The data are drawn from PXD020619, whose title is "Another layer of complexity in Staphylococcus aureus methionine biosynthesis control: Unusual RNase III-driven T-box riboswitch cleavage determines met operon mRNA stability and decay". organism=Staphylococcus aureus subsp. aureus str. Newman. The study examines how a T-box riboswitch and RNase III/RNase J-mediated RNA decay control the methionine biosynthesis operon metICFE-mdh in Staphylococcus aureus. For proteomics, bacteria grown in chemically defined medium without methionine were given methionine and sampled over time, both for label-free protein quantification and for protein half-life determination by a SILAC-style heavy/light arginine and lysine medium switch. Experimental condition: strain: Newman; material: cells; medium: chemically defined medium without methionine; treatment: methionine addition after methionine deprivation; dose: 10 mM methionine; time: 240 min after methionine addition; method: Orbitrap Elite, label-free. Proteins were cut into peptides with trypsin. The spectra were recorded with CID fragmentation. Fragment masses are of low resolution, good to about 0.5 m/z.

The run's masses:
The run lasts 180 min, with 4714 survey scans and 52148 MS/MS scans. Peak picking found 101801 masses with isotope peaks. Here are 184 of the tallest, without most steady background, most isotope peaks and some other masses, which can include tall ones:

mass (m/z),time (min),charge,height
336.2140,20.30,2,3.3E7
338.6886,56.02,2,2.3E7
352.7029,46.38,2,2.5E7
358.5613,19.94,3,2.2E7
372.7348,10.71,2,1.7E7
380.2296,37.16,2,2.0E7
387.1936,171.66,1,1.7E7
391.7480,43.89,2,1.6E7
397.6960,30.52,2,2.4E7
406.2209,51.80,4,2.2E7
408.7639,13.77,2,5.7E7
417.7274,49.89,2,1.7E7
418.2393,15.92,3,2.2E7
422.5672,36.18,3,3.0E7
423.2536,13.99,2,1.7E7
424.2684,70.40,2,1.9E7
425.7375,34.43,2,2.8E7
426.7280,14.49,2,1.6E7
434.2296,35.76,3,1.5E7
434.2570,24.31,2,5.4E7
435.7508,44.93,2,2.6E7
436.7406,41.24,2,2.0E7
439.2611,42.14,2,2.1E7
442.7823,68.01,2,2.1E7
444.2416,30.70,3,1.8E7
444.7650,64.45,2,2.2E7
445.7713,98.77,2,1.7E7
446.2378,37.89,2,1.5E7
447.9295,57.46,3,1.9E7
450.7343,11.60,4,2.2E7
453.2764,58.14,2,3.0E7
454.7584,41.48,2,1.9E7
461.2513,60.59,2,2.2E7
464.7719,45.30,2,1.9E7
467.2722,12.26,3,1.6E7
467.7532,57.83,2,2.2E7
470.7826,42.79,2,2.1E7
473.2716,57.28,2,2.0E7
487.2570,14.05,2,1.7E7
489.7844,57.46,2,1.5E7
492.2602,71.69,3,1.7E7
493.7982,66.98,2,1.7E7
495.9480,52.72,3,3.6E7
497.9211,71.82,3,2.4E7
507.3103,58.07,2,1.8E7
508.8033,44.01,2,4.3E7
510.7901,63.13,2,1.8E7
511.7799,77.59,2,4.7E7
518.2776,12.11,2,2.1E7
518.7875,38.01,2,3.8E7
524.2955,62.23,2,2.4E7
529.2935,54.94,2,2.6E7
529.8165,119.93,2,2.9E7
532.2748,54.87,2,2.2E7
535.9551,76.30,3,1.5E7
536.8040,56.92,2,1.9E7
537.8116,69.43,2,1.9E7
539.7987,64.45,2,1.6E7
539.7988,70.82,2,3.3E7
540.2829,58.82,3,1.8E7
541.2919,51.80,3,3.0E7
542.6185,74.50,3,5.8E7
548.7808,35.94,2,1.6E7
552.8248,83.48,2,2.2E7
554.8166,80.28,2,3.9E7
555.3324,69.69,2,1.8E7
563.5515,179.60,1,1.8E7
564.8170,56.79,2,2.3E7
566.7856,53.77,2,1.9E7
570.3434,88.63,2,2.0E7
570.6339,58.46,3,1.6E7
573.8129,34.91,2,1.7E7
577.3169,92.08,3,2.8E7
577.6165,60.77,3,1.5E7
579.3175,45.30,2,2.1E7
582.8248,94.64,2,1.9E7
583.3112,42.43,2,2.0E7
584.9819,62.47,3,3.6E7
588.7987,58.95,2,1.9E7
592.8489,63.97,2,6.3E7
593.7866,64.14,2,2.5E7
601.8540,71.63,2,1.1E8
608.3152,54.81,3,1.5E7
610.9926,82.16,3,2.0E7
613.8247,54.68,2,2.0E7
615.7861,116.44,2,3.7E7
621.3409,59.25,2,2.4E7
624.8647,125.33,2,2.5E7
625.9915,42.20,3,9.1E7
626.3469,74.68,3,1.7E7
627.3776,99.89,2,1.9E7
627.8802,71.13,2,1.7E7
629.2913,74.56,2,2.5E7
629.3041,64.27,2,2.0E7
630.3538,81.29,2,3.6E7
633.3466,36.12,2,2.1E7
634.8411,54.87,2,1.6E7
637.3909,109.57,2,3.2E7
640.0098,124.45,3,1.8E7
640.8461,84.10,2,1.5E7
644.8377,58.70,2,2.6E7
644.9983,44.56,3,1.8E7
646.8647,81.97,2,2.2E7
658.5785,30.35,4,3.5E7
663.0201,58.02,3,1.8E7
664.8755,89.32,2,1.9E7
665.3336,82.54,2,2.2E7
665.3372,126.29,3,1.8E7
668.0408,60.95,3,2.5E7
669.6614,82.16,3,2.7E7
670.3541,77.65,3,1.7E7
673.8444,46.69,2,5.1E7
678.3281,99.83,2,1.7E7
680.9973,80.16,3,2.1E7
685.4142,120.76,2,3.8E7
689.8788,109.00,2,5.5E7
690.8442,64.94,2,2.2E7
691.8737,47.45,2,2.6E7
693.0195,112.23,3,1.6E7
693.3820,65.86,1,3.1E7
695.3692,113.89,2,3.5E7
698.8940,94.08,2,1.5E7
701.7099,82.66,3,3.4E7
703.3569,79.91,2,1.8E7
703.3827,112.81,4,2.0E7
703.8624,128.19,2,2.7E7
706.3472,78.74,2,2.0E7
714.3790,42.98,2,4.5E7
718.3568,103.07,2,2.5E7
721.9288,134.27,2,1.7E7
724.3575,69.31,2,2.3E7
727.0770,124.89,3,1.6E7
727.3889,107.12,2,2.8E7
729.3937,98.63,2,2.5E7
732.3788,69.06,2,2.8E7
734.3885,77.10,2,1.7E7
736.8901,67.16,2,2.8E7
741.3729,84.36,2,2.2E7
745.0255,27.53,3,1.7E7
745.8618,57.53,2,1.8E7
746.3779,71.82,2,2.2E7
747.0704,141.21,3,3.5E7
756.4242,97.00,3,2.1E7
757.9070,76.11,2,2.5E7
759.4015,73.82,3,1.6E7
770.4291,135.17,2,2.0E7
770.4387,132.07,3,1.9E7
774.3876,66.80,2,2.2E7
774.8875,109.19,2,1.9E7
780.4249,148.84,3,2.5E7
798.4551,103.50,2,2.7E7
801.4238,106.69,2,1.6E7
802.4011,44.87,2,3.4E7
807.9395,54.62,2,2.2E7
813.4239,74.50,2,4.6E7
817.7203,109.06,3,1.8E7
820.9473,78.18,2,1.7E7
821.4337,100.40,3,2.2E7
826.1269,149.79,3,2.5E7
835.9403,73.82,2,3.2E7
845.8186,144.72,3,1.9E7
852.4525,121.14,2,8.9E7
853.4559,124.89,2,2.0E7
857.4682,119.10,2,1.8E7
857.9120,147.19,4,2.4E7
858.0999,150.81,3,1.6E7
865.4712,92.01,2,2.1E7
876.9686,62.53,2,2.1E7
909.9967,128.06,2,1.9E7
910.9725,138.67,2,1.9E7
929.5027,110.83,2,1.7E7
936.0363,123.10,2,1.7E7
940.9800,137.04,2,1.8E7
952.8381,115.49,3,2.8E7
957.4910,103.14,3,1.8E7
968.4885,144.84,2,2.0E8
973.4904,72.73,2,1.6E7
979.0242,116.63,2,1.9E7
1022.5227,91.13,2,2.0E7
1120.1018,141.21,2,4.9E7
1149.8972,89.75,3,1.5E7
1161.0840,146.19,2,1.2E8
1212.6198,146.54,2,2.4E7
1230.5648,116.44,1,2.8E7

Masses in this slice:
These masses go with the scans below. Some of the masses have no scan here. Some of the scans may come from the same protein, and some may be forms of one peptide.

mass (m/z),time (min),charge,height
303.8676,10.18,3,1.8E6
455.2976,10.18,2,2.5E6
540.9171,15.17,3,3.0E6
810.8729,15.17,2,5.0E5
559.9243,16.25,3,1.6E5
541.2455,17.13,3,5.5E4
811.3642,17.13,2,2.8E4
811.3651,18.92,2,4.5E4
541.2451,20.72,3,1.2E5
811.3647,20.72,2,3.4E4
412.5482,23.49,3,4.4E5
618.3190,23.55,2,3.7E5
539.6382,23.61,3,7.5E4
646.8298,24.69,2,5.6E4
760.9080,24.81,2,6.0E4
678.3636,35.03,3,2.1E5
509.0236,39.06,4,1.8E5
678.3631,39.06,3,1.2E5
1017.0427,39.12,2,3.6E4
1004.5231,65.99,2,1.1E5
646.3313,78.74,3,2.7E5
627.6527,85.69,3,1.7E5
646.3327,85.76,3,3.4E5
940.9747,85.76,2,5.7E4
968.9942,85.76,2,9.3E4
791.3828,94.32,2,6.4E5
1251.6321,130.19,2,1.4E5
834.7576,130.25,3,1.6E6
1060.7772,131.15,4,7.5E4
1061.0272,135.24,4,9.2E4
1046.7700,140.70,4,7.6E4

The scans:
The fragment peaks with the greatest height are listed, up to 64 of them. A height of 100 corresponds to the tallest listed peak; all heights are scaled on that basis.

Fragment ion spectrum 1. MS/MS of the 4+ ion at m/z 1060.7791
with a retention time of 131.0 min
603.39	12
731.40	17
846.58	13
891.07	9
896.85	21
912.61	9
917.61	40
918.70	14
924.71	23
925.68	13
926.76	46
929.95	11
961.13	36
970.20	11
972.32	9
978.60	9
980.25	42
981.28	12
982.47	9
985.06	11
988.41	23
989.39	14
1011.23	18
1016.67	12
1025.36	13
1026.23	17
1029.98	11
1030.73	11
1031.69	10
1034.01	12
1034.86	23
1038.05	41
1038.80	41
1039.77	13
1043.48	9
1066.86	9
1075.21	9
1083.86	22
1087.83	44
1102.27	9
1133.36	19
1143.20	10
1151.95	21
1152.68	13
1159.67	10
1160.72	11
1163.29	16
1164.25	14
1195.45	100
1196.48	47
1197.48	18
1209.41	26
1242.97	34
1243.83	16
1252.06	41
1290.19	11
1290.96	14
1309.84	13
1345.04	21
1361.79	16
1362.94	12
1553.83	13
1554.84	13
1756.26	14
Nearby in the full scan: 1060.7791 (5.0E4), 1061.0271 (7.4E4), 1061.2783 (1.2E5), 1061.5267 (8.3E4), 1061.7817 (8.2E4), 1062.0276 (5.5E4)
Matched peaks:
* 603.39 = y(4)
* 731.40 = y(5)
* 846.58 = y(6)
* 917.61 = y(7)
* 918.70 = y(7) iso1
* 926.76 = b(16) 2+
* 970.20 = b(17) 2+
* 980.25 = b(9)
* 981.28 = b(9) iso1
* 988.41 = y(16) 2+
* 1030.73 = y(8)
* 1034.01 = b(18) 2+
* 1038.05 = y(17) 2+
* 1083.86 = b(19) 2+
* 1087.83 = y(18) 2+ or y(27) 3+
* 1133.36 = b(20) 2+
* 1151.95 = y(19) 2+
* 1159.67 = y(9)
* 1163.29 = y(29) 3+
* 1195.45 = b(11) or y(20) 2+
* 1252.06 = y(21) 2+
* 1290.19 = b(22) 2+
* 1361.79 = y(11)
* 1362.94 = y(11) iso1
* 1553.83 = b(14)
* 1554.84 = b(14) iso1
Call: VTNSITHNISQNEDK(+57.02)ISQVVQWSNVAMEIADKWQNR [toss-up]; or (+57.02)-VTNSITHNISQNEDKISQVVQWSNVAMEIADKWQNR [long shot]; or VTNSITH(+57.02)NISQNEDKISQVVQWSNVAMEIADKWQNR [long shot]; or VTNSITHNISQNED(+57.02)KISQVVQWSNVAMEIADKWQNR [long shot]
Positional isomers that this scan does not fully resolve.

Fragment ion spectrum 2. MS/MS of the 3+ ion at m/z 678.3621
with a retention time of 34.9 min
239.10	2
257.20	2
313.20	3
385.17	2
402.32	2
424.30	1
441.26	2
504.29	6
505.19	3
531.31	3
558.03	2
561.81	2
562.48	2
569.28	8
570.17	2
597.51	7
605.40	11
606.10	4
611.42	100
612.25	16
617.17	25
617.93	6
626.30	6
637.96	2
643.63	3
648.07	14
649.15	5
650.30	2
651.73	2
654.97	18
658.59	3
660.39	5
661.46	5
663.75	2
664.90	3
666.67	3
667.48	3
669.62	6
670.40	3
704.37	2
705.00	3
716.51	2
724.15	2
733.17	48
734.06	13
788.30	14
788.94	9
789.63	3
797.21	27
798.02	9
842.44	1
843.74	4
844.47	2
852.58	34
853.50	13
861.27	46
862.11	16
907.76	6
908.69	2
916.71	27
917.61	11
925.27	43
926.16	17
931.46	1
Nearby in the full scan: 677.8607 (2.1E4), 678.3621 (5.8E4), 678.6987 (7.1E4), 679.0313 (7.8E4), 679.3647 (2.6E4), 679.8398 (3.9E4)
Matched peaks:
* 313.20 = b(3)
* 402.32 = y(3)
* 441.26 = b(4)
* 531.31 = y(4)
* 561.81 = y(8) 2+
* 569.28 = b(5)
* 570.17 = b(5) iso1
* 597.51 = y(9) 2+
* 617.17 = y(15) 3+
* 626.30 = b(6)
* 648.07 = y(10) 2+
* 654.97 = y(16) 3+
* 716.51 = y(5)
* 733.17 = y(12) 2+
* 797.21 = y(13) 2+
* 861.27 = y(14) 2+
* 925.27 = y(15) 2+
Call: ALQQQGLTADKYK(+57.02)ENLR [toss-up]; or ALQQQGLTADK(+57.02)YKENLR [long shot]; or ALQQQGLTADKYKE(+57.02)NLR [long shot]
Positional isomers that this scan does not fully resolve.

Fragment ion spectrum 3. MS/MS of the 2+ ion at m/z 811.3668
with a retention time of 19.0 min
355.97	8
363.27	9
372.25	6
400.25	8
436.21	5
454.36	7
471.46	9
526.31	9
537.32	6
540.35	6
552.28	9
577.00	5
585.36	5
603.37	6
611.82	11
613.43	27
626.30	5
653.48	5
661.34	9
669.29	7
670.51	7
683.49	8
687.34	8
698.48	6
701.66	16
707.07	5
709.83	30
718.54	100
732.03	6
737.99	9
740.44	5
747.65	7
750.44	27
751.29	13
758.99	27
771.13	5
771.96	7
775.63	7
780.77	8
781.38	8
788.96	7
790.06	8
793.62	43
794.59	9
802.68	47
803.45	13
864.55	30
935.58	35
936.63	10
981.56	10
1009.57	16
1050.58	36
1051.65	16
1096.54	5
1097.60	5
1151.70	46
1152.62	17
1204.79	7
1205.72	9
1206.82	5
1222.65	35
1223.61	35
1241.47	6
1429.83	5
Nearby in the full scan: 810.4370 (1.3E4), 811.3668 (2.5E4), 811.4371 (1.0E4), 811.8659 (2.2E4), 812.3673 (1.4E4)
Matched peaks:
* 363.27 = y(3)
* 372.25 = a(4)
* 400.25 = b(4)
* 454.36 = b(5)-NH3
* 471.46 = b(5)
* 526.31 = y(4)
* 611.82 = y(11) 2+
* 613.43 = y(5)
* 661.34 = y(12) 2+
* 670.51 = b(7)-NH3
* 687.34 = b(7)
* 718.54 = y(13) 2+
* 740.44 = b(8)-H2O
* 750.44 = y(6)
* 751.29 = y(6) iso1
* 802.68 = precursor-H2O 2+
* 864.55 = y(7)
* 935.58 = y(8)
* 936.63 = y(8) iso1
* 981.56 = a(10)
* 1009.57 = b(10)
* 1050.58 = y(9)
* 1051.65 = y(9) iso1
* 1096.54 = b(11)
* 1151.70 = y(10)
* 1152.62 = y(10) iso1
* 1204.79 = y(11)-H2O
* 1205.72 = y(11)-NH3
* 1206.82 = y(11)-NH3 iso1
* 1222.65 = y(11)
* 1429.83 = b(14)-H2O
Call: AN(+0.98)NVATDANHSYTSR [likely]; or ANN(+0.98)VATDANHSYTSR [long shot]
Positional isomers that this scan does not fully resolve.

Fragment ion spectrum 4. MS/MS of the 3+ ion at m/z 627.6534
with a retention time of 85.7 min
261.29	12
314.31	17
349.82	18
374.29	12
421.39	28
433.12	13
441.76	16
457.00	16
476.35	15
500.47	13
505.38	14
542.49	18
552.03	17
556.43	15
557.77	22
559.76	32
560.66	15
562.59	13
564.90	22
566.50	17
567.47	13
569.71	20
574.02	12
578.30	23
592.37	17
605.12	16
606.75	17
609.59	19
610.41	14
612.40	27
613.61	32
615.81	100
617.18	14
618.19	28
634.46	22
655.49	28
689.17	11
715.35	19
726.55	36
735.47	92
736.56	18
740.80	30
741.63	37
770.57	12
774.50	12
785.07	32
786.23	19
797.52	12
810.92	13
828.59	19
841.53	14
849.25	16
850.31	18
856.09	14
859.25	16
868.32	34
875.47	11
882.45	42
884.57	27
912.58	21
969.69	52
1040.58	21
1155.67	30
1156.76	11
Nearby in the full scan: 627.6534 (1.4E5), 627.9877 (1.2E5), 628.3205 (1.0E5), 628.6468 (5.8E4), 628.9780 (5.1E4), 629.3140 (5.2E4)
Matched peaks:
* 261.29 = y(2)
* 374.29 = y(3)
* 421.39 = b(8) 2+
* 457.00 = b(9) 2+
* 500.47 = b(10) 2+
* 505.38 = y(4)
* 542.49 = b(5)
* 564.90 = b(11)-H2O 2+
* 574.02 = b(11) 2+
* 578.30 = y(10) 2+
* 613.61 = y(11) 2+
* 634.46 = y(5)
* 655.49 = b(6)
* 689.17 = b(13) 2+
* 726.55 = b(7)
* 735.47 = y(6)
* 736.56 = y(6) iso1
* 810.92 = b(15) 2+
* 841.53 = b(8)
* 856.09 = y(15) 2+
* 868.32 = b(16) 2+
* 882.45 = y(7)
* 884.57 = y(16) 2+
* 912.58 = b(9)
* 969.69 = y(8)
* 1040.58 = y(9)
* 1155.67 = y(10)
* 1156.76 = y(10) iso1
Call: IGKDQIAN(+0.98)ASFTEMLNK [near certain]

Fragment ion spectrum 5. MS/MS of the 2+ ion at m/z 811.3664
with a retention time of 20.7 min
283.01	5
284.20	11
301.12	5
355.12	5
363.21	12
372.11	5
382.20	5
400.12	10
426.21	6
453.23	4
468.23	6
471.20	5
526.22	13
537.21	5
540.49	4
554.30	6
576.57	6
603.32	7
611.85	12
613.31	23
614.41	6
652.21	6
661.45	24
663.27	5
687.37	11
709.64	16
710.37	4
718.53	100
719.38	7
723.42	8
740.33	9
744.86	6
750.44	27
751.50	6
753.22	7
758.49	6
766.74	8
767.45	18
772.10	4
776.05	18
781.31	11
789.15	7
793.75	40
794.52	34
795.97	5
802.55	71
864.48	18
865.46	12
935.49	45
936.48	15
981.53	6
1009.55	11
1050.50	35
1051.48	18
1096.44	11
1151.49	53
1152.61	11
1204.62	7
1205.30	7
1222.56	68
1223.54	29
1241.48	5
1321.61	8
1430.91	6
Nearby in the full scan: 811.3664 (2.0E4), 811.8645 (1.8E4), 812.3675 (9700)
Matched peaks:
* 283.01 = b(3)-H2O
* 284.20 = b(3)-NH3
* 301.12 = b(3)
* 363.21 = y(3)
* 382.20 = b(4)-H2O
* 400.12 = b(4)
* 453.23 = b(5)-H2O
* 468.23 = y(8) 2+
* 471.20 = b(5)
* 526.22 = y(4)
* 554.30 = b(6)-H2O
* 611.85 = y(11) 2+
* 613.31 = y(5)
* 614.41 = y(5) iso1
* 661.45 = y(12) 2+
* 687.37 = b(7)
* 718.53 = y(13) 2+
* 740.33 = b(8)-H2O
* 750.44 = y(6)
* 751.50 = y(6) iso1
* 758.49 = b(8)
* 776.05 = y(14) 2+
* 802.55 = precursor-H2O 2+
* 864.48 = y(7)
* 865.46 = y(7) iso1
* 935.49 = y(8)
* 936.48 = y(8) iso1
* 981.53 = a(10)
* 1009.55 = b(10)
* 1050.50 = y(9)
* 1051.48 = y(9) iso1
* 1096.44 = b(11)
* 1151.49 = y(10)
* 1152.61 = y(10) iso1
* 1204.62 = y(11)-H2O
* 1222.56 = y(11)
* 1223.54 = y(11) iso1
* 1241.48 = b(12)-H2O
* 1321.61 = y(12)
Call: AN(+0.98)NVATDANHSYTSR [toss-up]; or ANN(+0.98)VATDANHSYTSR [long shot]
Positional isomers that this scan does not fully resolve.

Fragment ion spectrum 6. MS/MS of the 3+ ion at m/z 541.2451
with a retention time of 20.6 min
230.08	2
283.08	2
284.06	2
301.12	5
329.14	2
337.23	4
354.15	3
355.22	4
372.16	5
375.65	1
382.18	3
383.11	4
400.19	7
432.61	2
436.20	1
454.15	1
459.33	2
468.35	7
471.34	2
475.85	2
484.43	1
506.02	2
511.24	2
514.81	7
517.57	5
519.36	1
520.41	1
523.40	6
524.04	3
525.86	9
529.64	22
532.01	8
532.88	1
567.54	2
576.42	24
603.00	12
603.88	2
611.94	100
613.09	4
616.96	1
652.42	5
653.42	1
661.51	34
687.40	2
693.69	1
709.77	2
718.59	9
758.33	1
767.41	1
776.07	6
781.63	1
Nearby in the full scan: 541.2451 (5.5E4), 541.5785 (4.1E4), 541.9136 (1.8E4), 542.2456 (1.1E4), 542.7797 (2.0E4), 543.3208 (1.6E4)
Matched peaks:
* 301.12 = b(3)
* 372.16 = a(4)
* 382.18 = b(4)-H2O
* 383.11 = b(4)-NH3
* 400.19 = b(4)
* 468.35 = y(8) 2+
* 525.86 = y(9) 2+
* 576.42 = y(10) 2+
* 603.00 = y(11)-H2O 2+ or y(11)-NH3 2+
* 611.94 = y(11) 2+
* 661.51 = y(12) 2+
* 718.59 = y(13) 2+
* 776.07 = y(14) 2+
Call: AN(+0.98)NVATDANHSYTSR [toss-up]; or ANN(+0.98)VATDANHSYTSR [toss-up]
Positional isomers that this scan does not fully resolve.

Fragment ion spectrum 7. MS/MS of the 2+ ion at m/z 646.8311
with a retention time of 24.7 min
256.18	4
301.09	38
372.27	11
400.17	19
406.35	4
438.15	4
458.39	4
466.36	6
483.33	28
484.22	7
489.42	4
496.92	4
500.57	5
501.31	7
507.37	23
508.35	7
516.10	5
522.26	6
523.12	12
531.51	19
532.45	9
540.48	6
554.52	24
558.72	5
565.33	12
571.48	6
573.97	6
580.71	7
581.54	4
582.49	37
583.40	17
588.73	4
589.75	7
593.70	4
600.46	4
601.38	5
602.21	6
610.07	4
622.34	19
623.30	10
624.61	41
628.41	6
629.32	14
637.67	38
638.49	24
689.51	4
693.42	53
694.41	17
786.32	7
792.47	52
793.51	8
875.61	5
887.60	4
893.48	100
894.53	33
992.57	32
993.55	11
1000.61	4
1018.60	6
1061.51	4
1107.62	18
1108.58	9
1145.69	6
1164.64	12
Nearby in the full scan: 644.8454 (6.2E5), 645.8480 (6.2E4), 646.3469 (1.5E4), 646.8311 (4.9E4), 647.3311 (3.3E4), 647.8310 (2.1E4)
Matched peaks:
* 301.09 = b(3)
* 372.27 = a(4)
* 400.17 = b(4)
* 406.35 = y(3)
* 483.33 = b(5)-H2O
* 496.92 = y(9) 2+
* 501.31 = b(5)
* 507.37 = y(4)
* 508.35 = y(4) iso1
* 554.52 = y(10) 2+
* 600.46 = b(6)
* 622.34 = y(5)
* 623.30 = y(5) iso1
* 637.67 = precursor-H2O 2+
* 693.42 = y(6)
* 694.41 = y(6) iso1
* 786.32 = b(8)
* 792.47 = y(7)
* 793.51 = y(7) iso1
* 893.48 = y(8)
* 894.53 = y(8) iso1
* 992.57 = y(9)
* 993.55 = y(9) iso1
* 1000.61 = b(10)-H2O
* 1018.60 = b(10)
* 1107.62 = y(10)
* 1108.58 = y(10) iso1
* 1164.64 = y(11)
Call: (+57.02)-AGDVTVADTMKK [very likely]

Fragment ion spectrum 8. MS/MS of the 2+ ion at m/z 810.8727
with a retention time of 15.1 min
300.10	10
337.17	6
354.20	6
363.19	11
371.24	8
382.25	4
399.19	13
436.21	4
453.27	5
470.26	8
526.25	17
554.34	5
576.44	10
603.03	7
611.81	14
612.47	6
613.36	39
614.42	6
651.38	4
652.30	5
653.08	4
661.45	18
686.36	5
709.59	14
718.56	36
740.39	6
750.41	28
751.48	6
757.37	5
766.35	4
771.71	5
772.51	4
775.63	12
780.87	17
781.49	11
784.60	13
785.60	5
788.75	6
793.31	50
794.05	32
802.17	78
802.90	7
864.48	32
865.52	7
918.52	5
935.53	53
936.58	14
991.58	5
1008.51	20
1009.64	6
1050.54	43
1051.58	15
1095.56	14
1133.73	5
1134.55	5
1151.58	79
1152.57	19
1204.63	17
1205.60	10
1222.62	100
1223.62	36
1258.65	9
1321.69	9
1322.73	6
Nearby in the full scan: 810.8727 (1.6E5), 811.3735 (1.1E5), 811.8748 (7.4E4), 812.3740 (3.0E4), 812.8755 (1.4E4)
Matched peaks:
* 300.10 = b(3)
* 363.19 = y(3)
* 371.24 = a(4)
* 382.25 = b(4)-NH3
* 399.19 = b(4)
* 453.27 = b(5)-NH3
* 470.26 = b(5)
* 526.25 = y(4)
* 554.34 = b(6)-NH3
* 576.44 = y(10) 2+
* 611.81 = y(11) 2+
* 613.36 = y(5)
* 614.42 = y(5) iso1
* 661.45 = y(12) 2+
* 686.36 = b(7)
* 709.59 = y(13)-H2O 2+
* 718.56 = y(13) 2+
* 740.39 = b(8)-NH3
* 750.41 = y(6)
* 751.48 = y(6) iso1
* 757.37 = b(8)
* 775.63 = y(14) 2+
* 802.17 = precursor-H2O 2+
* 864.48 = y(7)
* 865.52 = y(7) iso1
* 918.52 = y(8)-NH3
* 935.53 = y(8)
* 936.58 = y(8) iso1
* 991.58 = b(10)-NH3
* 1008.51 = b(10)
* 1009.64 = b(10) iso1
* 1050.54 = y(9)
* 1051.58 = y(9) iso1
* 1095.56 = b(11)
* 1151.58 = y(10)
* 1152.57 = y(10) iso1
* 1204.63 = y(11)-H2O
* 1222.62 = y(11)
* 1223.62 = y(11) iso1
* 1258.65 = b(12)
* 1321.69 = y(12)
* 1322.73 = y(12) iso1
Call: ANNVATDANHSYTSR [near certain]

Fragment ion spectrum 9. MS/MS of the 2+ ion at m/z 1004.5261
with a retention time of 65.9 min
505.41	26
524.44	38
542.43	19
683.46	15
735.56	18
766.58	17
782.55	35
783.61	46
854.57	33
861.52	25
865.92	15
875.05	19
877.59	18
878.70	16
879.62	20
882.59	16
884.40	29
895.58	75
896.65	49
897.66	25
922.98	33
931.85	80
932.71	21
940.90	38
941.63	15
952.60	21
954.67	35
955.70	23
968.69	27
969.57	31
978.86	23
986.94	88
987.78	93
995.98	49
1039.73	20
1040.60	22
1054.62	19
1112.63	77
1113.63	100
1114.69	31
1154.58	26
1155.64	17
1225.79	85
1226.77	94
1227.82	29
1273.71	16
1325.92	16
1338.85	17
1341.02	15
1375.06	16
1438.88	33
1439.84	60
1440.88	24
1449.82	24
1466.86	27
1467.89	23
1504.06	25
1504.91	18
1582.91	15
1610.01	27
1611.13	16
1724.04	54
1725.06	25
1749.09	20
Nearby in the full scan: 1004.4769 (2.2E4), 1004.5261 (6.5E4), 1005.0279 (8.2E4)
Relative to scan 4, the neutral mass is about 127.10 Da heavier. Recurring here: that scan's y(4), y(6), y(7), y(8) and y(9). Moved by the same mass: that scan's b(8) to 968.69 (b(9) here), b(9) to 1039.73 (b(10) here).
Matched peaks:
* 505.41 = y(4)
* 524.44 = b(5)-H2O
* 542.43 = b(5)
* 735.56 = y(6)
* 766.58 = b(7)-NH3
* 783.61 = b(7)
* 854.57 = b(8)
* 882.59 = y(7)
* 931.85 = b(17) 2+ or y(17)-H2O 2+
* 940.90 = y(17) 2+
* 952.60 = y(8)-NH3
* 968.69 = b(9)
* 969.57 = y(8)
* 995.98 = precursor-H2O 2+
* 1039.73 = b(10)
* 1040.60 = y(9)
* 1154.58 = y(10)
* 1155.64 = y(10) iso1
* 1225.79 = y(11)
* 1273.71 = b(12)
* 1338.85 = y(12)
* 1449.82 = y(13)-NH3
* 1466.86 = y(13)
* 1467.89 = y(13) iso1
Call: KIGKDQIANASFTEMLNK [near certain]

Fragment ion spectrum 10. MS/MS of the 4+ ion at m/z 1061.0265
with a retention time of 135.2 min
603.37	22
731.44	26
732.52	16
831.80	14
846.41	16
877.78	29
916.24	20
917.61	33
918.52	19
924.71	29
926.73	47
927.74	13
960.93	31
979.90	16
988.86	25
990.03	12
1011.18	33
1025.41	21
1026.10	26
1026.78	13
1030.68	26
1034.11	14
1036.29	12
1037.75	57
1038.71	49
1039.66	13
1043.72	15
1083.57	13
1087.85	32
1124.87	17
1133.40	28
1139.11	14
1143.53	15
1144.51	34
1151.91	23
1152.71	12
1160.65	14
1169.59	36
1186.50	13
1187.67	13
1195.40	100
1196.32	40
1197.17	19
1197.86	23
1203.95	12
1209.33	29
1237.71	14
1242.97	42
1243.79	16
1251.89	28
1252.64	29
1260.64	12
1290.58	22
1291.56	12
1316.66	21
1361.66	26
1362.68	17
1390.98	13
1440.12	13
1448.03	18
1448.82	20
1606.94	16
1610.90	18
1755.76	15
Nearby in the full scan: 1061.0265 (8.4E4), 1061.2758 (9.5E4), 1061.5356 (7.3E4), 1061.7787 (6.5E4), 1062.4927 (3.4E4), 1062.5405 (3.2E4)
Matched peaks: no assignments
Call: none found

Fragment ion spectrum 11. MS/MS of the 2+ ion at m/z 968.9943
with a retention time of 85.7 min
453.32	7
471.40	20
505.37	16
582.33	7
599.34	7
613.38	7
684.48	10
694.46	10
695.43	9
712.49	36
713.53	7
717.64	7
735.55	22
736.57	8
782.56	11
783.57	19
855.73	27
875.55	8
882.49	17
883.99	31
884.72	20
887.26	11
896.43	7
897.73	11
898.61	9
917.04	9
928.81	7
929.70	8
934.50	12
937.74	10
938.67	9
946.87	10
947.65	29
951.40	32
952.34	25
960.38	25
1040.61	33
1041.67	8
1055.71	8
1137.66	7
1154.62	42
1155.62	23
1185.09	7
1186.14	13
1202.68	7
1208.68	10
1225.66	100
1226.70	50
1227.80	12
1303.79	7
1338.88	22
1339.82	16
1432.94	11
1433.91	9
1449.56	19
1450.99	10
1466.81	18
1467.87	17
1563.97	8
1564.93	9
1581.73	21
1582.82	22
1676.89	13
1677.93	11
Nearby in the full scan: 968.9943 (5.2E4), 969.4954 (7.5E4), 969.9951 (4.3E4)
Against scan 4, the neutral mass is about 56.04 Da heavier. The peaks in common include that scan's y(4), y(6), y(7), y(9), y(11) 2+ and y(15) 2+.
Matched peaks:
* 453.32 = b(4)-H2O
* 471.40 = b(4)
* 505.37 = y(4)
* 582.33 = b(5)-NH3
* 599.34 = b(5)
* 613.38 = y(11) 2+
* 684.48 = a(6)
* 694.46 = b(6)-H2O
* 712.49 = b(6)
* 713.53 = b(6) iso1
* 735.55 = y(6)
* 736.57 = y(6) iso1
* 782.56 = b(14) 2+ or y(14)-H2O 2+
* 783.57 = b(7)
* 855.73 = y(15) 2+
* 882.49 = y(7)
* 883.99 = y(16) 2+
* 960.38 = precursor-H2O 2+
* 1040.61 = y(9)
* 1041.67 = y(9) iso1
* 1055.71 = b(10)
* 1137.66 = y(10)-NH3
* 1154.62 = y(10)
* 1155.62 = y(10) iso1
* 1202.68 = b(11)
* 1208.68 = y(11)-NH3
* 1225.66 = y(11)
* 1226.70 = y(11) iso1
* 1303.79 = b(12)
* 1338.88 = y(12)
* 1339.82 = y(12) iso1
* 1432.94 = b(13)
* 1433.91 = b(13) iso1
* 1466.81 = y(13)
* 1467.87 = y(13) iso1
* 1581.73 = y(14)
* 1582.82 = y(14) iso1
* 1676.89 = b(15)
* 1677.93 = b(15) iso1
Call: (+57.02)-IGKDQIANASFTEMLNK [very likely]

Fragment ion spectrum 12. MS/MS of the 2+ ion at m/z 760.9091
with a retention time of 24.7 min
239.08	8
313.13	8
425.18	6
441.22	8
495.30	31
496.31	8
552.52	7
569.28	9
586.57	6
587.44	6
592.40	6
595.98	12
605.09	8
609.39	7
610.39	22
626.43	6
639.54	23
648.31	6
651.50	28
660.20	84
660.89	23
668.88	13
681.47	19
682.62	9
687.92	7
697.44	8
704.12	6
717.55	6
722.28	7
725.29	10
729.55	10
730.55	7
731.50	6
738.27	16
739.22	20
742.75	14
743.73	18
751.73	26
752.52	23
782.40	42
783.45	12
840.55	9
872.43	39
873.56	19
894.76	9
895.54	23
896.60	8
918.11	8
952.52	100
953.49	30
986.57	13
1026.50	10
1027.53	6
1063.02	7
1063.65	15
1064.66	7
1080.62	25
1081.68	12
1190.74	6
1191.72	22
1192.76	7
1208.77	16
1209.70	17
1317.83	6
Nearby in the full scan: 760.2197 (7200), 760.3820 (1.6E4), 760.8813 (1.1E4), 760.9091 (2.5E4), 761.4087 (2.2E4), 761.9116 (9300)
Matched peaks:
* 313.13 = b(3)
* 441.22 = b(4)
* 495.30 = y(3)
* 496.31 = y(3) iso1
* 569.28 = b(5)
* 592.40 = y(4)-H2O
* 595.98 = y(10)-H2O 2+
* 605.09 = y(10) 2+
* 609.39 = b(6)-NH3
* 610.39 = y(4)
* 626.43 = b(6)
* 668.88 = y(11) 2+
* 681.47 = y(5)
* 682.62 = y(5) iso1
* 687.92 = b(12) 2+
* 782.40 = y(6)
* 783.45 = y(6) iso1
* 840.55 = b(8)
* 895.54 = y(7)
* 896.60 = y(7) iso1
* 952.52 = y(8)
* 953.49 = y(8) iso1
* 1026.50 = b(10)
* 1027.53 = b(10) iso1
* 1063.65 = y(9)-NH3
* 1064.66 = y(9)-NH3 iso1
* 1080.62 = y(9)
* 1081.68 = y(9) iso1
* 1190.74 = y(10)-H2O
* 1191.72 = y(10)-NH3
* 1192.76 = y(10)-NH3 iso1
* 1208.77 = y(10)
Call: ALQQQGLTADK(+57.02)YK [likely]; or ALQQQGLTADKYK(+57.02) [long shot]
Positional isomers that this scan does not fully resolve.

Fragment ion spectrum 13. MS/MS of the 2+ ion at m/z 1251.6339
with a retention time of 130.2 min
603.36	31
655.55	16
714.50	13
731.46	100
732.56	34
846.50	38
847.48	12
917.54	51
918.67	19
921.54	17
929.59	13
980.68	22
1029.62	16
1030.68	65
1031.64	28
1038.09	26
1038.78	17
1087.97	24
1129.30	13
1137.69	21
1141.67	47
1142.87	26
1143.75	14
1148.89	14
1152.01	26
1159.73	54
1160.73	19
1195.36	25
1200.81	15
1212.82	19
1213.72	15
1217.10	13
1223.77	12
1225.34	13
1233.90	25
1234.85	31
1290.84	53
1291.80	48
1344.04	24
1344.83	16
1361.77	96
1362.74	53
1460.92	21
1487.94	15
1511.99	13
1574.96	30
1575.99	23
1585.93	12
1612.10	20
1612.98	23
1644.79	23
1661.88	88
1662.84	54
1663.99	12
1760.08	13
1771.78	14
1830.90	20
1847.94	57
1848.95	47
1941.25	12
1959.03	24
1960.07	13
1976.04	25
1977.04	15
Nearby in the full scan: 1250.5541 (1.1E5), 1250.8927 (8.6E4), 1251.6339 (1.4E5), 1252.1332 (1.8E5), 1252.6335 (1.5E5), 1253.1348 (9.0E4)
Matched peaks:
* 603.36 = y(4)
* 655.55 = b(6)
* 714.50 = y(5)-NH3
* 731.46 = y(5)
* 732.56 = y(5) iso1
* 846.50 = y(6)
* 847.48 = y(6) iso1
* 917.54 = y(7)
* 918.67 = y(7) iso1
* 1030.68 = y(8)
* 1031.64 = y(8) iso1
* 1038.09 = y(17) 2+
* 1141.67 = b(10)
* 1159.73 = y(9)
* 1160.73 = y(9) iso1
* 1195.36 = y(20) 2+
* 1212.82 = b(11)
* 1213.72 = b(11) iso1
* 1290.84 = y(10)
* 1291.80 = y(10) iso1
* 1361.77 = y(11)
* 1362.74 = y(11) iso1
* 1460.92 = y(12)
* 1574.96 = y(13)
* 1575.99 = y(13) iso1
* 1585.93 = b(14)
* 1661.88 = y(14)
* 1662.84 = y(14) iso1
* 1830.90 = y(15)-NH3
* 1847.94 = y(15)
* 1848.95 = y(15) iso1
* 1959.03 = y(16)-NH3
* 1960.07 = y(16)-NH3 iso1
* 1976.04 = y(16)
* 1977.04 = y(16) iso1
Call: ISQVVQWSNVAMEIADKWQNR [near certain]

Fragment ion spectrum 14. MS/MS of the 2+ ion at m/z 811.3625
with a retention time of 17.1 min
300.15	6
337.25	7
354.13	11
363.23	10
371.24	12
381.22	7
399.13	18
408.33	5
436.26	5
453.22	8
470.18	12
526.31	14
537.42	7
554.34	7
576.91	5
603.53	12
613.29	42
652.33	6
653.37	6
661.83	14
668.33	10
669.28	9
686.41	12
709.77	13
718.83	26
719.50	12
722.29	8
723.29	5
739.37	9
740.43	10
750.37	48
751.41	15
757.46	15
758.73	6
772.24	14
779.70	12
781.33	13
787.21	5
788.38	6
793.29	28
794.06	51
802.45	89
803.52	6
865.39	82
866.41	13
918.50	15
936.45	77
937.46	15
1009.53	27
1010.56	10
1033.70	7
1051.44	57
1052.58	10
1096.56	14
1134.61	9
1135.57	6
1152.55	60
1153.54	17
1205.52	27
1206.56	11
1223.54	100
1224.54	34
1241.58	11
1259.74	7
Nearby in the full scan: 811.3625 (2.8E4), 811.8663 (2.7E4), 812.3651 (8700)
Relative to scan 8, the neutral mass is about 0.98 Da heavier. Shared peaks include that scan's b(8), y(3), y(4), y(5), y(6), y(10) 2+, y(12) 2+ and y(13) 2+.
Matched peaks:
* 300.15 = b(3)
* 363.23 = y(3)
* 371.24 = a(4)
* 381.22 = b(4)-H2O
* 399.13 = b(4)
* 453.22 = b(5)-NH3
* 470.18 = b(5)
* 526.31 = y(4)
* 554.34 = b(6)-NH3
* 576.91 = y(10) 2+
* 613.29 = y(5)
* 661.83 = y(12) 2+
* 668.33 = b(7)-H2O
* 686.41 = b(7)
* 718.83 = y(13) 2+
* 739.37 = b(8)-H2O
* 740.43 = b(8)-NH3
* 750.37 = y(6)
* 751.41 = y(6) iso1
* 757.46 = b(8)
* 802.45 = precursor-H2O 2+
* 865.39 = y(7)
* 866.41 = y(7) iso1
* 936.45 = y(8)
* 937.46 = y(8) iso1
* 1009.53 = b(10)
* 1010.56 = b(10) iso1
* 1051.44 = y(9)
* 1052.58 = y(9) iso1
* 1096.56 = b(11)
* 1152.55 = y(10)
* 1153.54 = y(10) iso1
* 1205.52 = y(11)-H2O
* 1223.54 = y(11)
* 1224.54 = y(11) iso1
* 1241.58 = b(12)-H2O
* 1259.74 = b(12)
Call: ANNVATDAN(+0.98)HSYTSR [near certain]

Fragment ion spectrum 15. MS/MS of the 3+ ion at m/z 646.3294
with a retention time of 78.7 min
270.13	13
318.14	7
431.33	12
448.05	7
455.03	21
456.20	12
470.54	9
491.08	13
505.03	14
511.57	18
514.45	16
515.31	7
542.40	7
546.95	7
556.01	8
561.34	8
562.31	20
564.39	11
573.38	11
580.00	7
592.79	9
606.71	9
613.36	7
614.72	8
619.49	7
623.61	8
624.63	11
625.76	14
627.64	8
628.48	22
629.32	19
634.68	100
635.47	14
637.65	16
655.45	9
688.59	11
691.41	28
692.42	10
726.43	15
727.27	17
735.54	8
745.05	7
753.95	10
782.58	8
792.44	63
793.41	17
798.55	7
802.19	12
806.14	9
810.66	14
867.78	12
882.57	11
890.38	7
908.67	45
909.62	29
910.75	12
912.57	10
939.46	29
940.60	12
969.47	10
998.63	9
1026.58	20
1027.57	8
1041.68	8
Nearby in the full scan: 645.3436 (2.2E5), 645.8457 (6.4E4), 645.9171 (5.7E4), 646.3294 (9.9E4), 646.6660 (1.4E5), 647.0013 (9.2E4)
Matched peaks: no assignments
Call: not identified

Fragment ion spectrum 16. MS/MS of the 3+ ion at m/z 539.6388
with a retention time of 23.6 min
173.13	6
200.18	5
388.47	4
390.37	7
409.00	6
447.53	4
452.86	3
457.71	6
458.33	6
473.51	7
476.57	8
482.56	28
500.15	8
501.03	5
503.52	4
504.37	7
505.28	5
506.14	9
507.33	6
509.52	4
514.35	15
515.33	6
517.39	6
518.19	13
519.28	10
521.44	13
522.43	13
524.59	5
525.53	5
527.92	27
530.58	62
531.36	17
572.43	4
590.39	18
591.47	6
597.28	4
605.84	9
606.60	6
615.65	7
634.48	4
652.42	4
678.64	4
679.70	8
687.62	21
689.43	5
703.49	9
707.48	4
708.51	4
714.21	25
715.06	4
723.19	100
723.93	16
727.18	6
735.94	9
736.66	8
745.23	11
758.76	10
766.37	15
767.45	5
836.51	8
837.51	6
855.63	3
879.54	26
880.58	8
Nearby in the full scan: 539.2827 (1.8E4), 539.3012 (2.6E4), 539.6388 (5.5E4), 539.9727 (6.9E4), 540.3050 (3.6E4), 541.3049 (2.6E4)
Matched peaks:
* 173.13 = b(2)
* 409.00 = y(7) 2+
* 457.71 = b(8) 2+
* 473.51 = y(8) 2+
* 482.56 = y(12) 3+
* 503.52 = y(4)
* 514.35 = b(9) 2+
* 572.43 = y(5)-H2O
* 590.39 = y(5)
* 591.47 = y(5) iso1
* 605.84 = y(10) 2+
* 679.70 = b(12) 2+
* 687.62 = y(11) 2+
* 703.49 = y(6)
* 723.19 = y(12) 2+
* 735.94 = b(13) 2+
* 758.76 = y(13) 2+
Call: TAAYHKELLSDKIK [near certain]

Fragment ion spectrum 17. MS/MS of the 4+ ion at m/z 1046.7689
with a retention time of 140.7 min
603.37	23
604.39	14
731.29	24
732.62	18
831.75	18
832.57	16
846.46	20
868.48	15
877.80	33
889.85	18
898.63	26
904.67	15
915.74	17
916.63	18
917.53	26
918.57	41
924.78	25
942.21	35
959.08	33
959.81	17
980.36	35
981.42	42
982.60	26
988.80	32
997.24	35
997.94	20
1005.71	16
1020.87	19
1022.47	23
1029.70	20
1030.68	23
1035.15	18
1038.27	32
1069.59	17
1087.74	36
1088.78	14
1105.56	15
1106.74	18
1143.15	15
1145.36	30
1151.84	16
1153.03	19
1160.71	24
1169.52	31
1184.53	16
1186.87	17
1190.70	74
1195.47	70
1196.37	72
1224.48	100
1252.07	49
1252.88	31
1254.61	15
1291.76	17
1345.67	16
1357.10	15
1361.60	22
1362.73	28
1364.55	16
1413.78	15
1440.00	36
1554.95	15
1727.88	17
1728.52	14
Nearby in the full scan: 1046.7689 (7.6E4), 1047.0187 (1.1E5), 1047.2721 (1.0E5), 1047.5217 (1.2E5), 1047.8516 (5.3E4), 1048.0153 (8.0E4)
Matched peaks:
* 603.37 = y(4)
* 731.29 = y(5)
* 846.46 = y(6)
* 868.48 = b(8)
* 877.80 = y(22) 3+
* 898.63 = b(16) 2+
* 917.53 = y(7)
* 942.21 = b(17) 2+ or b(25) 3+
* 959.08 = y(24) 3+
* 981.42 = b(9)
* 982.60 = b(9) iso1
* 988.80 = y(16) 2+
* 997.24 = y(25) 3+ or b(18)-H2O 2+
* 1030.68 = y(8)
* 1038.27 = y(17) 2+
* 1087.74 = y(18) 2+
* 1151.84 = y(19) 2+
* 1169.52 = b(21) 2+
* 1190.70 = y(30) 3+
* 1195.47 = y(20) 2+
* 1196.37 = b(11)
* 1252.07 = y(21) 2+
* 1361.60 = y(11)
* 1362.73 = b(24) 2+
Call: VTNSITHN(+0.98)ISQNEDKISQVVQWSNVAMEIADKWQNR [toss-up]; or VTN(+0.98)SITHNISQNEDKISQVVQWSNVAMEIADKWQNR [long shot]; or VTNSITHNISQNEDKISQVVQWSN(+0.98)VAMEIADKWQNR [long shot]
Positional isomers that this scan does not fully resolve.

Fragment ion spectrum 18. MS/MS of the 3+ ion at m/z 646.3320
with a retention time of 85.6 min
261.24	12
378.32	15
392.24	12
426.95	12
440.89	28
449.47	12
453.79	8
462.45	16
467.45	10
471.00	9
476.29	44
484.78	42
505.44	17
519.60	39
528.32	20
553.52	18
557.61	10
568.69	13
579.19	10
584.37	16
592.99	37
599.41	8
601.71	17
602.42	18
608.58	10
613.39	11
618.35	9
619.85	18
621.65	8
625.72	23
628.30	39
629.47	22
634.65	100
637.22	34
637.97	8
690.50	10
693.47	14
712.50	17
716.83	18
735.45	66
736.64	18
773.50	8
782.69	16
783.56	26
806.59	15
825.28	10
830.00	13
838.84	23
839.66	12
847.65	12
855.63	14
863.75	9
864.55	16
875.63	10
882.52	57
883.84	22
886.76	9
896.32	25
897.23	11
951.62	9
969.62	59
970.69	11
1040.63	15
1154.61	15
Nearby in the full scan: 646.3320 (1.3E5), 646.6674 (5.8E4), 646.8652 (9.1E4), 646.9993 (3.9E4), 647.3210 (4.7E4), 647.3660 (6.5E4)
The same neutral mass as scan 11, in a different charge state and at about the same time. The peaks in common include scan 11's b(7), y(4), y(6), y(7), y(9), y(10), y(11) 2+ and y(15) 2+.
Matched peaks:
* 261.24 = y(2)
* 449.47 = b(8) 2+
* 484.78 = b(9) 2+
* 505.44 = y(4)
* 519.60 = b(10)-H2O 2+
* 528.32 = b(10) 2+
* 592.99 = b(11)-H2O 2+
* 599.41 = b(5)
* 613.39 = y(11) 2+
* 712.50 = b(6)
* 735.45 = y(6)
* 736.64 = y(6) iso1
* 773.50 = b(14)-H2O 2+
* 782.69 = b(14) 2+ or y(14)-H2O 2+
* 783.56 = b(7)
* 830.00 = b(15)-H2O 2+
* 855.63 = y(15) 2+
* 864.55 = y(7)-H2O
* 882.52 = y(7)
* 896.32 = b(16) 2+
* 951.62 = y(8)-H2O or b(9)-NH3
* 969.62 = y(8)
* 970.69 = y(8) iso1
* 1040.63 = y(9)
* 1154.61 = y(10)
Call: (+57.02)-IGKDQIANASFTEMLNK [toss-up]; or IGK(+57.02)DQIANASFTEMLNK [long shot]; or IGKD(+57.02)QIANASFTEMLNK [long shot]
Positional isomers that this scan does not fully resolve.

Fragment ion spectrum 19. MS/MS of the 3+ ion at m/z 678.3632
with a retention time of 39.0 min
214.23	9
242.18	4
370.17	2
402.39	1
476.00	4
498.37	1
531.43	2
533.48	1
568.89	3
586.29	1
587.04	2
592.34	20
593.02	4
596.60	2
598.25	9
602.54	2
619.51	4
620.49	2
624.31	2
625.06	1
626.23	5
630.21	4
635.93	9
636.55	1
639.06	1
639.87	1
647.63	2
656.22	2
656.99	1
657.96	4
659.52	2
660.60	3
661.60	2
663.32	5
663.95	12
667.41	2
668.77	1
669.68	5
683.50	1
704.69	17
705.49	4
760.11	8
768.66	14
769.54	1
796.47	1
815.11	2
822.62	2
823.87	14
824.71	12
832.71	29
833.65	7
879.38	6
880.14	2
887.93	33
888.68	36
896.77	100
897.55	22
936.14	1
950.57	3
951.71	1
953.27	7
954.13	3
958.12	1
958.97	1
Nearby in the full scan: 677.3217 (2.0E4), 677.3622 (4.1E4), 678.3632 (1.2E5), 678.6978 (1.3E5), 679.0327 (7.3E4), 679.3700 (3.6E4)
Matched peaks:
* 214.23 = a(2)
* 242.18 = b(2)
* 531.43 = y(4)
* 568.89 = y(9) 2+
* 592.34 = y(15)-H2O 3+ or y(15)-NH3 3+
* 598.25 = y(15) 3+ or a(5)
* 619.51 = y(10) 2+
* 626.23 = b(5)
* 635.93 = y(16) 3+
* 704.69 = y(12) 2+
* 768.66 = y(13) 2+
* 823.87 = y(14)-H2O 2+ or y(14)-NH3 2+
* 832.71 = y(14) 2+
* 879.38 = b(8)-H2O
* 887.93 = y(15)-H2O 2+ or y(15)-NH3 2+
* 896.77 = y(15) 2+
* 950.57 = y(7)
* 951.71 = y(7) iso1
* 953.27 = y(16) 2+
Call: (+57.02)-ALQQQGLTADKYKENLR [very likely]

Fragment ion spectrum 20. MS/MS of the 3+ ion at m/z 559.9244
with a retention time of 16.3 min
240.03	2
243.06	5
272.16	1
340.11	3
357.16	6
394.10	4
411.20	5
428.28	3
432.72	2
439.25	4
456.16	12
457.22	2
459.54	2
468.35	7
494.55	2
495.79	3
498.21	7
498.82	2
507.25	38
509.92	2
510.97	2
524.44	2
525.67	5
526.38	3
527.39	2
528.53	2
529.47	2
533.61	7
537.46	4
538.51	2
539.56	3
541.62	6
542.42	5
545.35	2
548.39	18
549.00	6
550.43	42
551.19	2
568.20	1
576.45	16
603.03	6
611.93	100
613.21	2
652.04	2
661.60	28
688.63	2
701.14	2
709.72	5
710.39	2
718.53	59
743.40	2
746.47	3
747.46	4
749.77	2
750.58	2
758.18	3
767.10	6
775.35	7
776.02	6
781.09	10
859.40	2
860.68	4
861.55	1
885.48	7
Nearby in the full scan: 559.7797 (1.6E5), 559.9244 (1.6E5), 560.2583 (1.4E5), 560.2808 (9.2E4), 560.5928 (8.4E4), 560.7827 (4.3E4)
Relative to scan 8, the neutral mass is about 57.02 Da heavier. Recurring here: scan 8's y(5), y(10) 2+, y(11) 2+, y(12) 2+, y(13) 2+ and y(14) 2+. Shifted by that mass: scan 8's b(3) to 357.16, b(4) to 456.16.
Matched peaks:
* 243.06 = b(2)
* 340.11 = b(3)-NH3
* 357.16 = b(3)
* 456.16 = b(4)
* 457.22 = b(4) iso1
* 468.35 = y(8) 2+
* 525.67 = y(9) 2+
* 576.45 = y(10) 2+
* 611.93 = y(11) 2+
* 613.21 = y(5)
* 661.60 = y(12) 2+
* 718.53 = y(13) 2+
* 775.35 = y(14) 2+
Call: (+57.02)-ANNVATDANHSYTSR [likely]

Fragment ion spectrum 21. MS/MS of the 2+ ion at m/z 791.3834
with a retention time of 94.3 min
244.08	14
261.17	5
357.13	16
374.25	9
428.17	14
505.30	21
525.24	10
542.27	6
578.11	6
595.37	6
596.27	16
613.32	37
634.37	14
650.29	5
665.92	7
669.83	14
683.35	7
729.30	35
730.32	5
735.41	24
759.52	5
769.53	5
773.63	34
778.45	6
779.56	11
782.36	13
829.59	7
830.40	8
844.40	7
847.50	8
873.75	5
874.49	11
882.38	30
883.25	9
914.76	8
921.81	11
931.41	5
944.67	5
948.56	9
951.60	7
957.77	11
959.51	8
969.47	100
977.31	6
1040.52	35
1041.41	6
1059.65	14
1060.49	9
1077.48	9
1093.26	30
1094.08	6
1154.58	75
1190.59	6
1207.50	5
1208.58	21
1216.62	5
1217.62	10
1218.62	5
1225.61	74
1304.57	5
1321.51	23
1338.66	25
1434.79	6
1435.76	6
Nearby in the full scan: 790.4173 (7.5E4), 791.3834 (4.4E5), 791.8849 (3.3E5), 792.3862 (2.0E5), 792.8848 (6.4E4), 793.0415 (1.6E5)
Compared with scan 11, this peptide measures about 355.22 Da lighter. Shared peaks include that scan's y(4), y(6), y(7), y(9), y(10), y(11) and y(12). Shifted by that mass: scan 11's b(5) to 244.08 (b(2) here), b(6) to 357.13 (b(3) here), b(7) to 428.17 (b(4) here), b(11) to 847.50 (b(8) here), b(12) to 948.56 (b(9) here).
Matched peaks:
* 244.08 = b(2)
* 261.17 = y(2)
* 357.13 = b(3)
* 374.25 = y(3)
* 428.17 = b(4)
* 505.30 = y(4)
* 525.24 = b(5)-NH3
* 542.27 = b(5)
* 595.37 = b(6)-H2O
* 596.27 = b(6)-NH3
* 613.32 = b(6)
* 634.37 = y(5)
* 669.83 = y(12) 2+
* 683.35 = b(7)-NH3
* 735.41 = y(6)
* 782.36 = precursor-H2O 2+
* 830.40 = b(8)-NH3
* 847.50 = b(8)
* 882.38 = y(7)
* 883.25 = y(7) iso1
* 931.41 = b(9)-NH3
* 948.56 = b(9)
* 951.60 = y(8)-H2O
* 969.47 = y(8)
* 1040.52 = y(9)
* 1041.41 = y(9) iso1
* 1077.48 = b(10)
* 1154.58 = y(10)
* 1190.59 = b(11)-H2O
* 1207.50 = y(11)-H2O
* 1208.58 = b(11)
* 1225.61 = y(11)
* 1304.57 = b(12)-NH3
* 1321.51 = b(12)
* 1338.66 = y(12)
Call: DQIANASFTEMLNK [near certain]

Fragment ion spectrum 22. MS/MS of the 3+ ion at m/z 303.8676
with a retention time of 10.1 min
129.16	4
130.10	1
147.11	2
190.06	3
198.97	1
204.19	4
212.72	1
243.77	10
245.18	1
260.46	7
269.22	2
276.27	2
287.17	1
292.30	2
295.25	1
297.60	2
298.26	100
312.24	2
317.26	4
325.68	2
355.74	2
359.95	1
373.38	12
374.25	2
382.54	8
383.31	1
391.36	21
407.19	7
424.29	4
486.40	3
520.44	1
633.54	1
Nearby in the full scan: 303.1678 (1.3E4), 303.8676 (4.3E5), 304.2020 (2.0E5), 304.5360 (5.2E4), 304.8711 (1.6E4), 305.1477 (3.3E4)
Matched peaks:
* 129.16 = y(1)-H2O
* 147.11 = y(1)
* 243.77 = y(4) 2+
* 298.26 = precursor-H2O 3+
* 355.74 = y(6) 2+
* 373.38 = y(3)
* 374.25 = y(3) iso1
* 391.36 = y(7) 2+
* 424.29 = b(4)
* 486.40 = y(4)
Call: KASHILIK [near certain]

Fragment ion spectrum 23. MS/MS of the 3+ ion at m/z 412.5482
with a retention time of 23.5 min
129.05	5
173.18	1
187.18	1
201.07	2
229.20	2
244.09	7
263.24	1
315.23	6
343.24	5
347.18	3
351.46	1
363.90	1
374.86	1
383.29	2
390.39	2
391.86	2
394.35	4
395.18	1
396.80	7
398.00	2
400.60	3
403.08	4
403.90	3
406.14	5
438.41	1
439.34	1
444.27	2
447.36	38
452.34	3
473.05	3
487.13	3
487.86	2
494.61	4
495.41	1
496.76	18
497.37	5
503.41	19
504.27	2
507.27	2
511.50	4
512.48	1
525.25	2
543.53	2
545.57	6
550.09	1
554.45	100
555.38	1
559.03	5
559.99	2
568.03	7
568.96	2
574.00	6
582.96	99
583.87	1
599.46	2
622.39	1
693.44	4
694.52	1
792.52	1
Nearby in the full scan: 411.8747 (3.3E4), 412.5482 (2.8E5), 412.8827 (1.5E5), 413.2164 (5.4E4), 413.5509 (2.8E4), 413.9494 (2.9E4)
Relative to scan 7, this peptide measures about 57.02 Da lighter. Recurring here: that scan's y(3), y(6), y(9) 2+ and y(10) 2+. Moved by the same mass: scan 7's b(3) to 244.09, b(4) to 343.24, b(5) to 444.27.
Matched peaks:
* 244.09 = b(3)
* 343.24 = b(4)
* 347.18 = y(6) 2+
* 396.80 = y(7) 2+
* 406.14 = y(3)
* 444.27 = b(5)
* 447.36 = y(8) 2+
* 496.76 = y(9) 2+
* 554.45 = y(10) 2+
* 582.96 = y(11) 2+
* 693.44 = y(6)
* 694.52 = y(6) iso1
Call: AGDVTVADTMKK [near certain]

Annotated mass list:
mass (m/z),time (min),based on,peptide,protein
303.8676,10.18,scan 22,KASHILIK,prsA
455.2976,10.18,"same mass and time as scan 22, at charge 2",KASHILIK,prsA
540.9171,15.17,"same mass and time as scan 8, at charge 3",ANNVATDANHSYTSR,SAV1739
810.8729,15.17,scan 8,ANNVATDANHSYTSR,SAV1739
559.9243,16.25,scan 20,(+57.02)-ANNVATDANHSYTSR (uncertain),"SAV1739, if the peptide is right"
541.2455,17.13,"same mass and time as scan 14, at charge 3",ANNVATDAN(+0.98)HSYTSR,SAV1739
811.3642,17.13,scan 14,ANNVATDAN(+0.98)HSYTSR,SAV1739
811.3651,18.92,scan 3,AN(+0.98)NVATDANHSYTSR (site uncertain),SAV1739
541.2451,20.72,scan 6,AN(+0.98)NVATDANHSYTSR (site uncertain),SAV1739
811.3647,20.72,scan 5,AN(+0.98)NVATDANHSYTSR (site uncertain),SAV1739
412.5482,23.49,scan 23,AGDVTVADTMKK,prsA
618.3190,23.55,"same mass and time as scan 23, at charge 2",AGDVTVADTMKK,prsA
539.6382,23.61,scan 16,TAAYHKELLSDKIK,prsA
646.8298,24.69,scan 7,(+57.02)-AGDVTVADTMKK,prsA
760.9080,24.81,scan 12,ALQQQGLTADK(+57.02)YK (uncertain),"prsA, if the peptide is right"
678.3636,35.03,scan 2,ALQQQGLTADKYK(+57.02)ENLR (uncertain),"prsA, if the peptide is right"
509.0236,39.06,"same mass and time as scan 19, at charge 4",(+57.02)-ALQQQGLTADKYKENLR,prsA
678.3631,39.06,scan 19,(+57.02)-ALQQQGLTADKYKENLR,prsA
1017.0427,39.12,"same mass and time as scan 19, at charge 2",(+57.02)-ALQQQGLTADKYKENLR,prsA
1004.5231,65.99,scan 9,KIGKDQIANASFTEMLNK,prsA
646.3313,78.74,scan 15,unknown,-
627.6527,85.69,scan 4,IGKDQIAN(+0.98)ASFTEMLNK,prsA
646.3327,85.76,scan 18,(+57.02)-IGKDQIANASFTEMLNK (uncertain),"prsA, if the peptide is right"
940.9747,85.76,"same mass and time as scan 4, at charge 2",IGKDQIAN(+0.98)ASFTEMLNK,prsA
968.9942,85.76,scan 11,(+57.02)-IGKDQIANASFTEMLNK,prsA
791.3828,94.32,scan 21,DQIANASFTEMLNK,prsA
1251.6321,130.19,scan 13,ISQVVQWSNVAMEIADKWQNR,SAV1739
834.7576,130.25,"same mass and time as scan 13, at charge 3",ISQVVQWSNVAMEIADKWQNR,SAV1739
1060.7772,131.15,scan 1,VTNSITHNISQNEDK(+57.02)ISQVVQWSNVAMEIADKWQNR (only a guess),"SAV1739, if the peptide is right"
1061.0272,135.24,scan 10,unknown,-
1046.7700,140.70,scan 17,VTNSITHN(+0.98)ISQNEDKISQVVQWSNVAMEIADKWQNR (only a guess),"SAV1739, if the peptide is right"

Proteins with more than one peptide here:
- Scans 3, 5, 6, 8, 13 and 14: 2 peptides of UPF0478 protein SAV1739 (SAV1739, Q99TC5). These scans cover residues 115-135 and 146-160 of its 163 residues. Scans 1, 17 and 20 may belong here too.
- Scans 4, 7, 9, 11, 16, 19, 21, 22 and 23: 7 peptides of Foldase protein PrsA (prsA, A6QI23). These scans cover residues 38-66, 101-131 and 143-150 of its 320 residues. Scans 2, 12 and 18 may belong here too.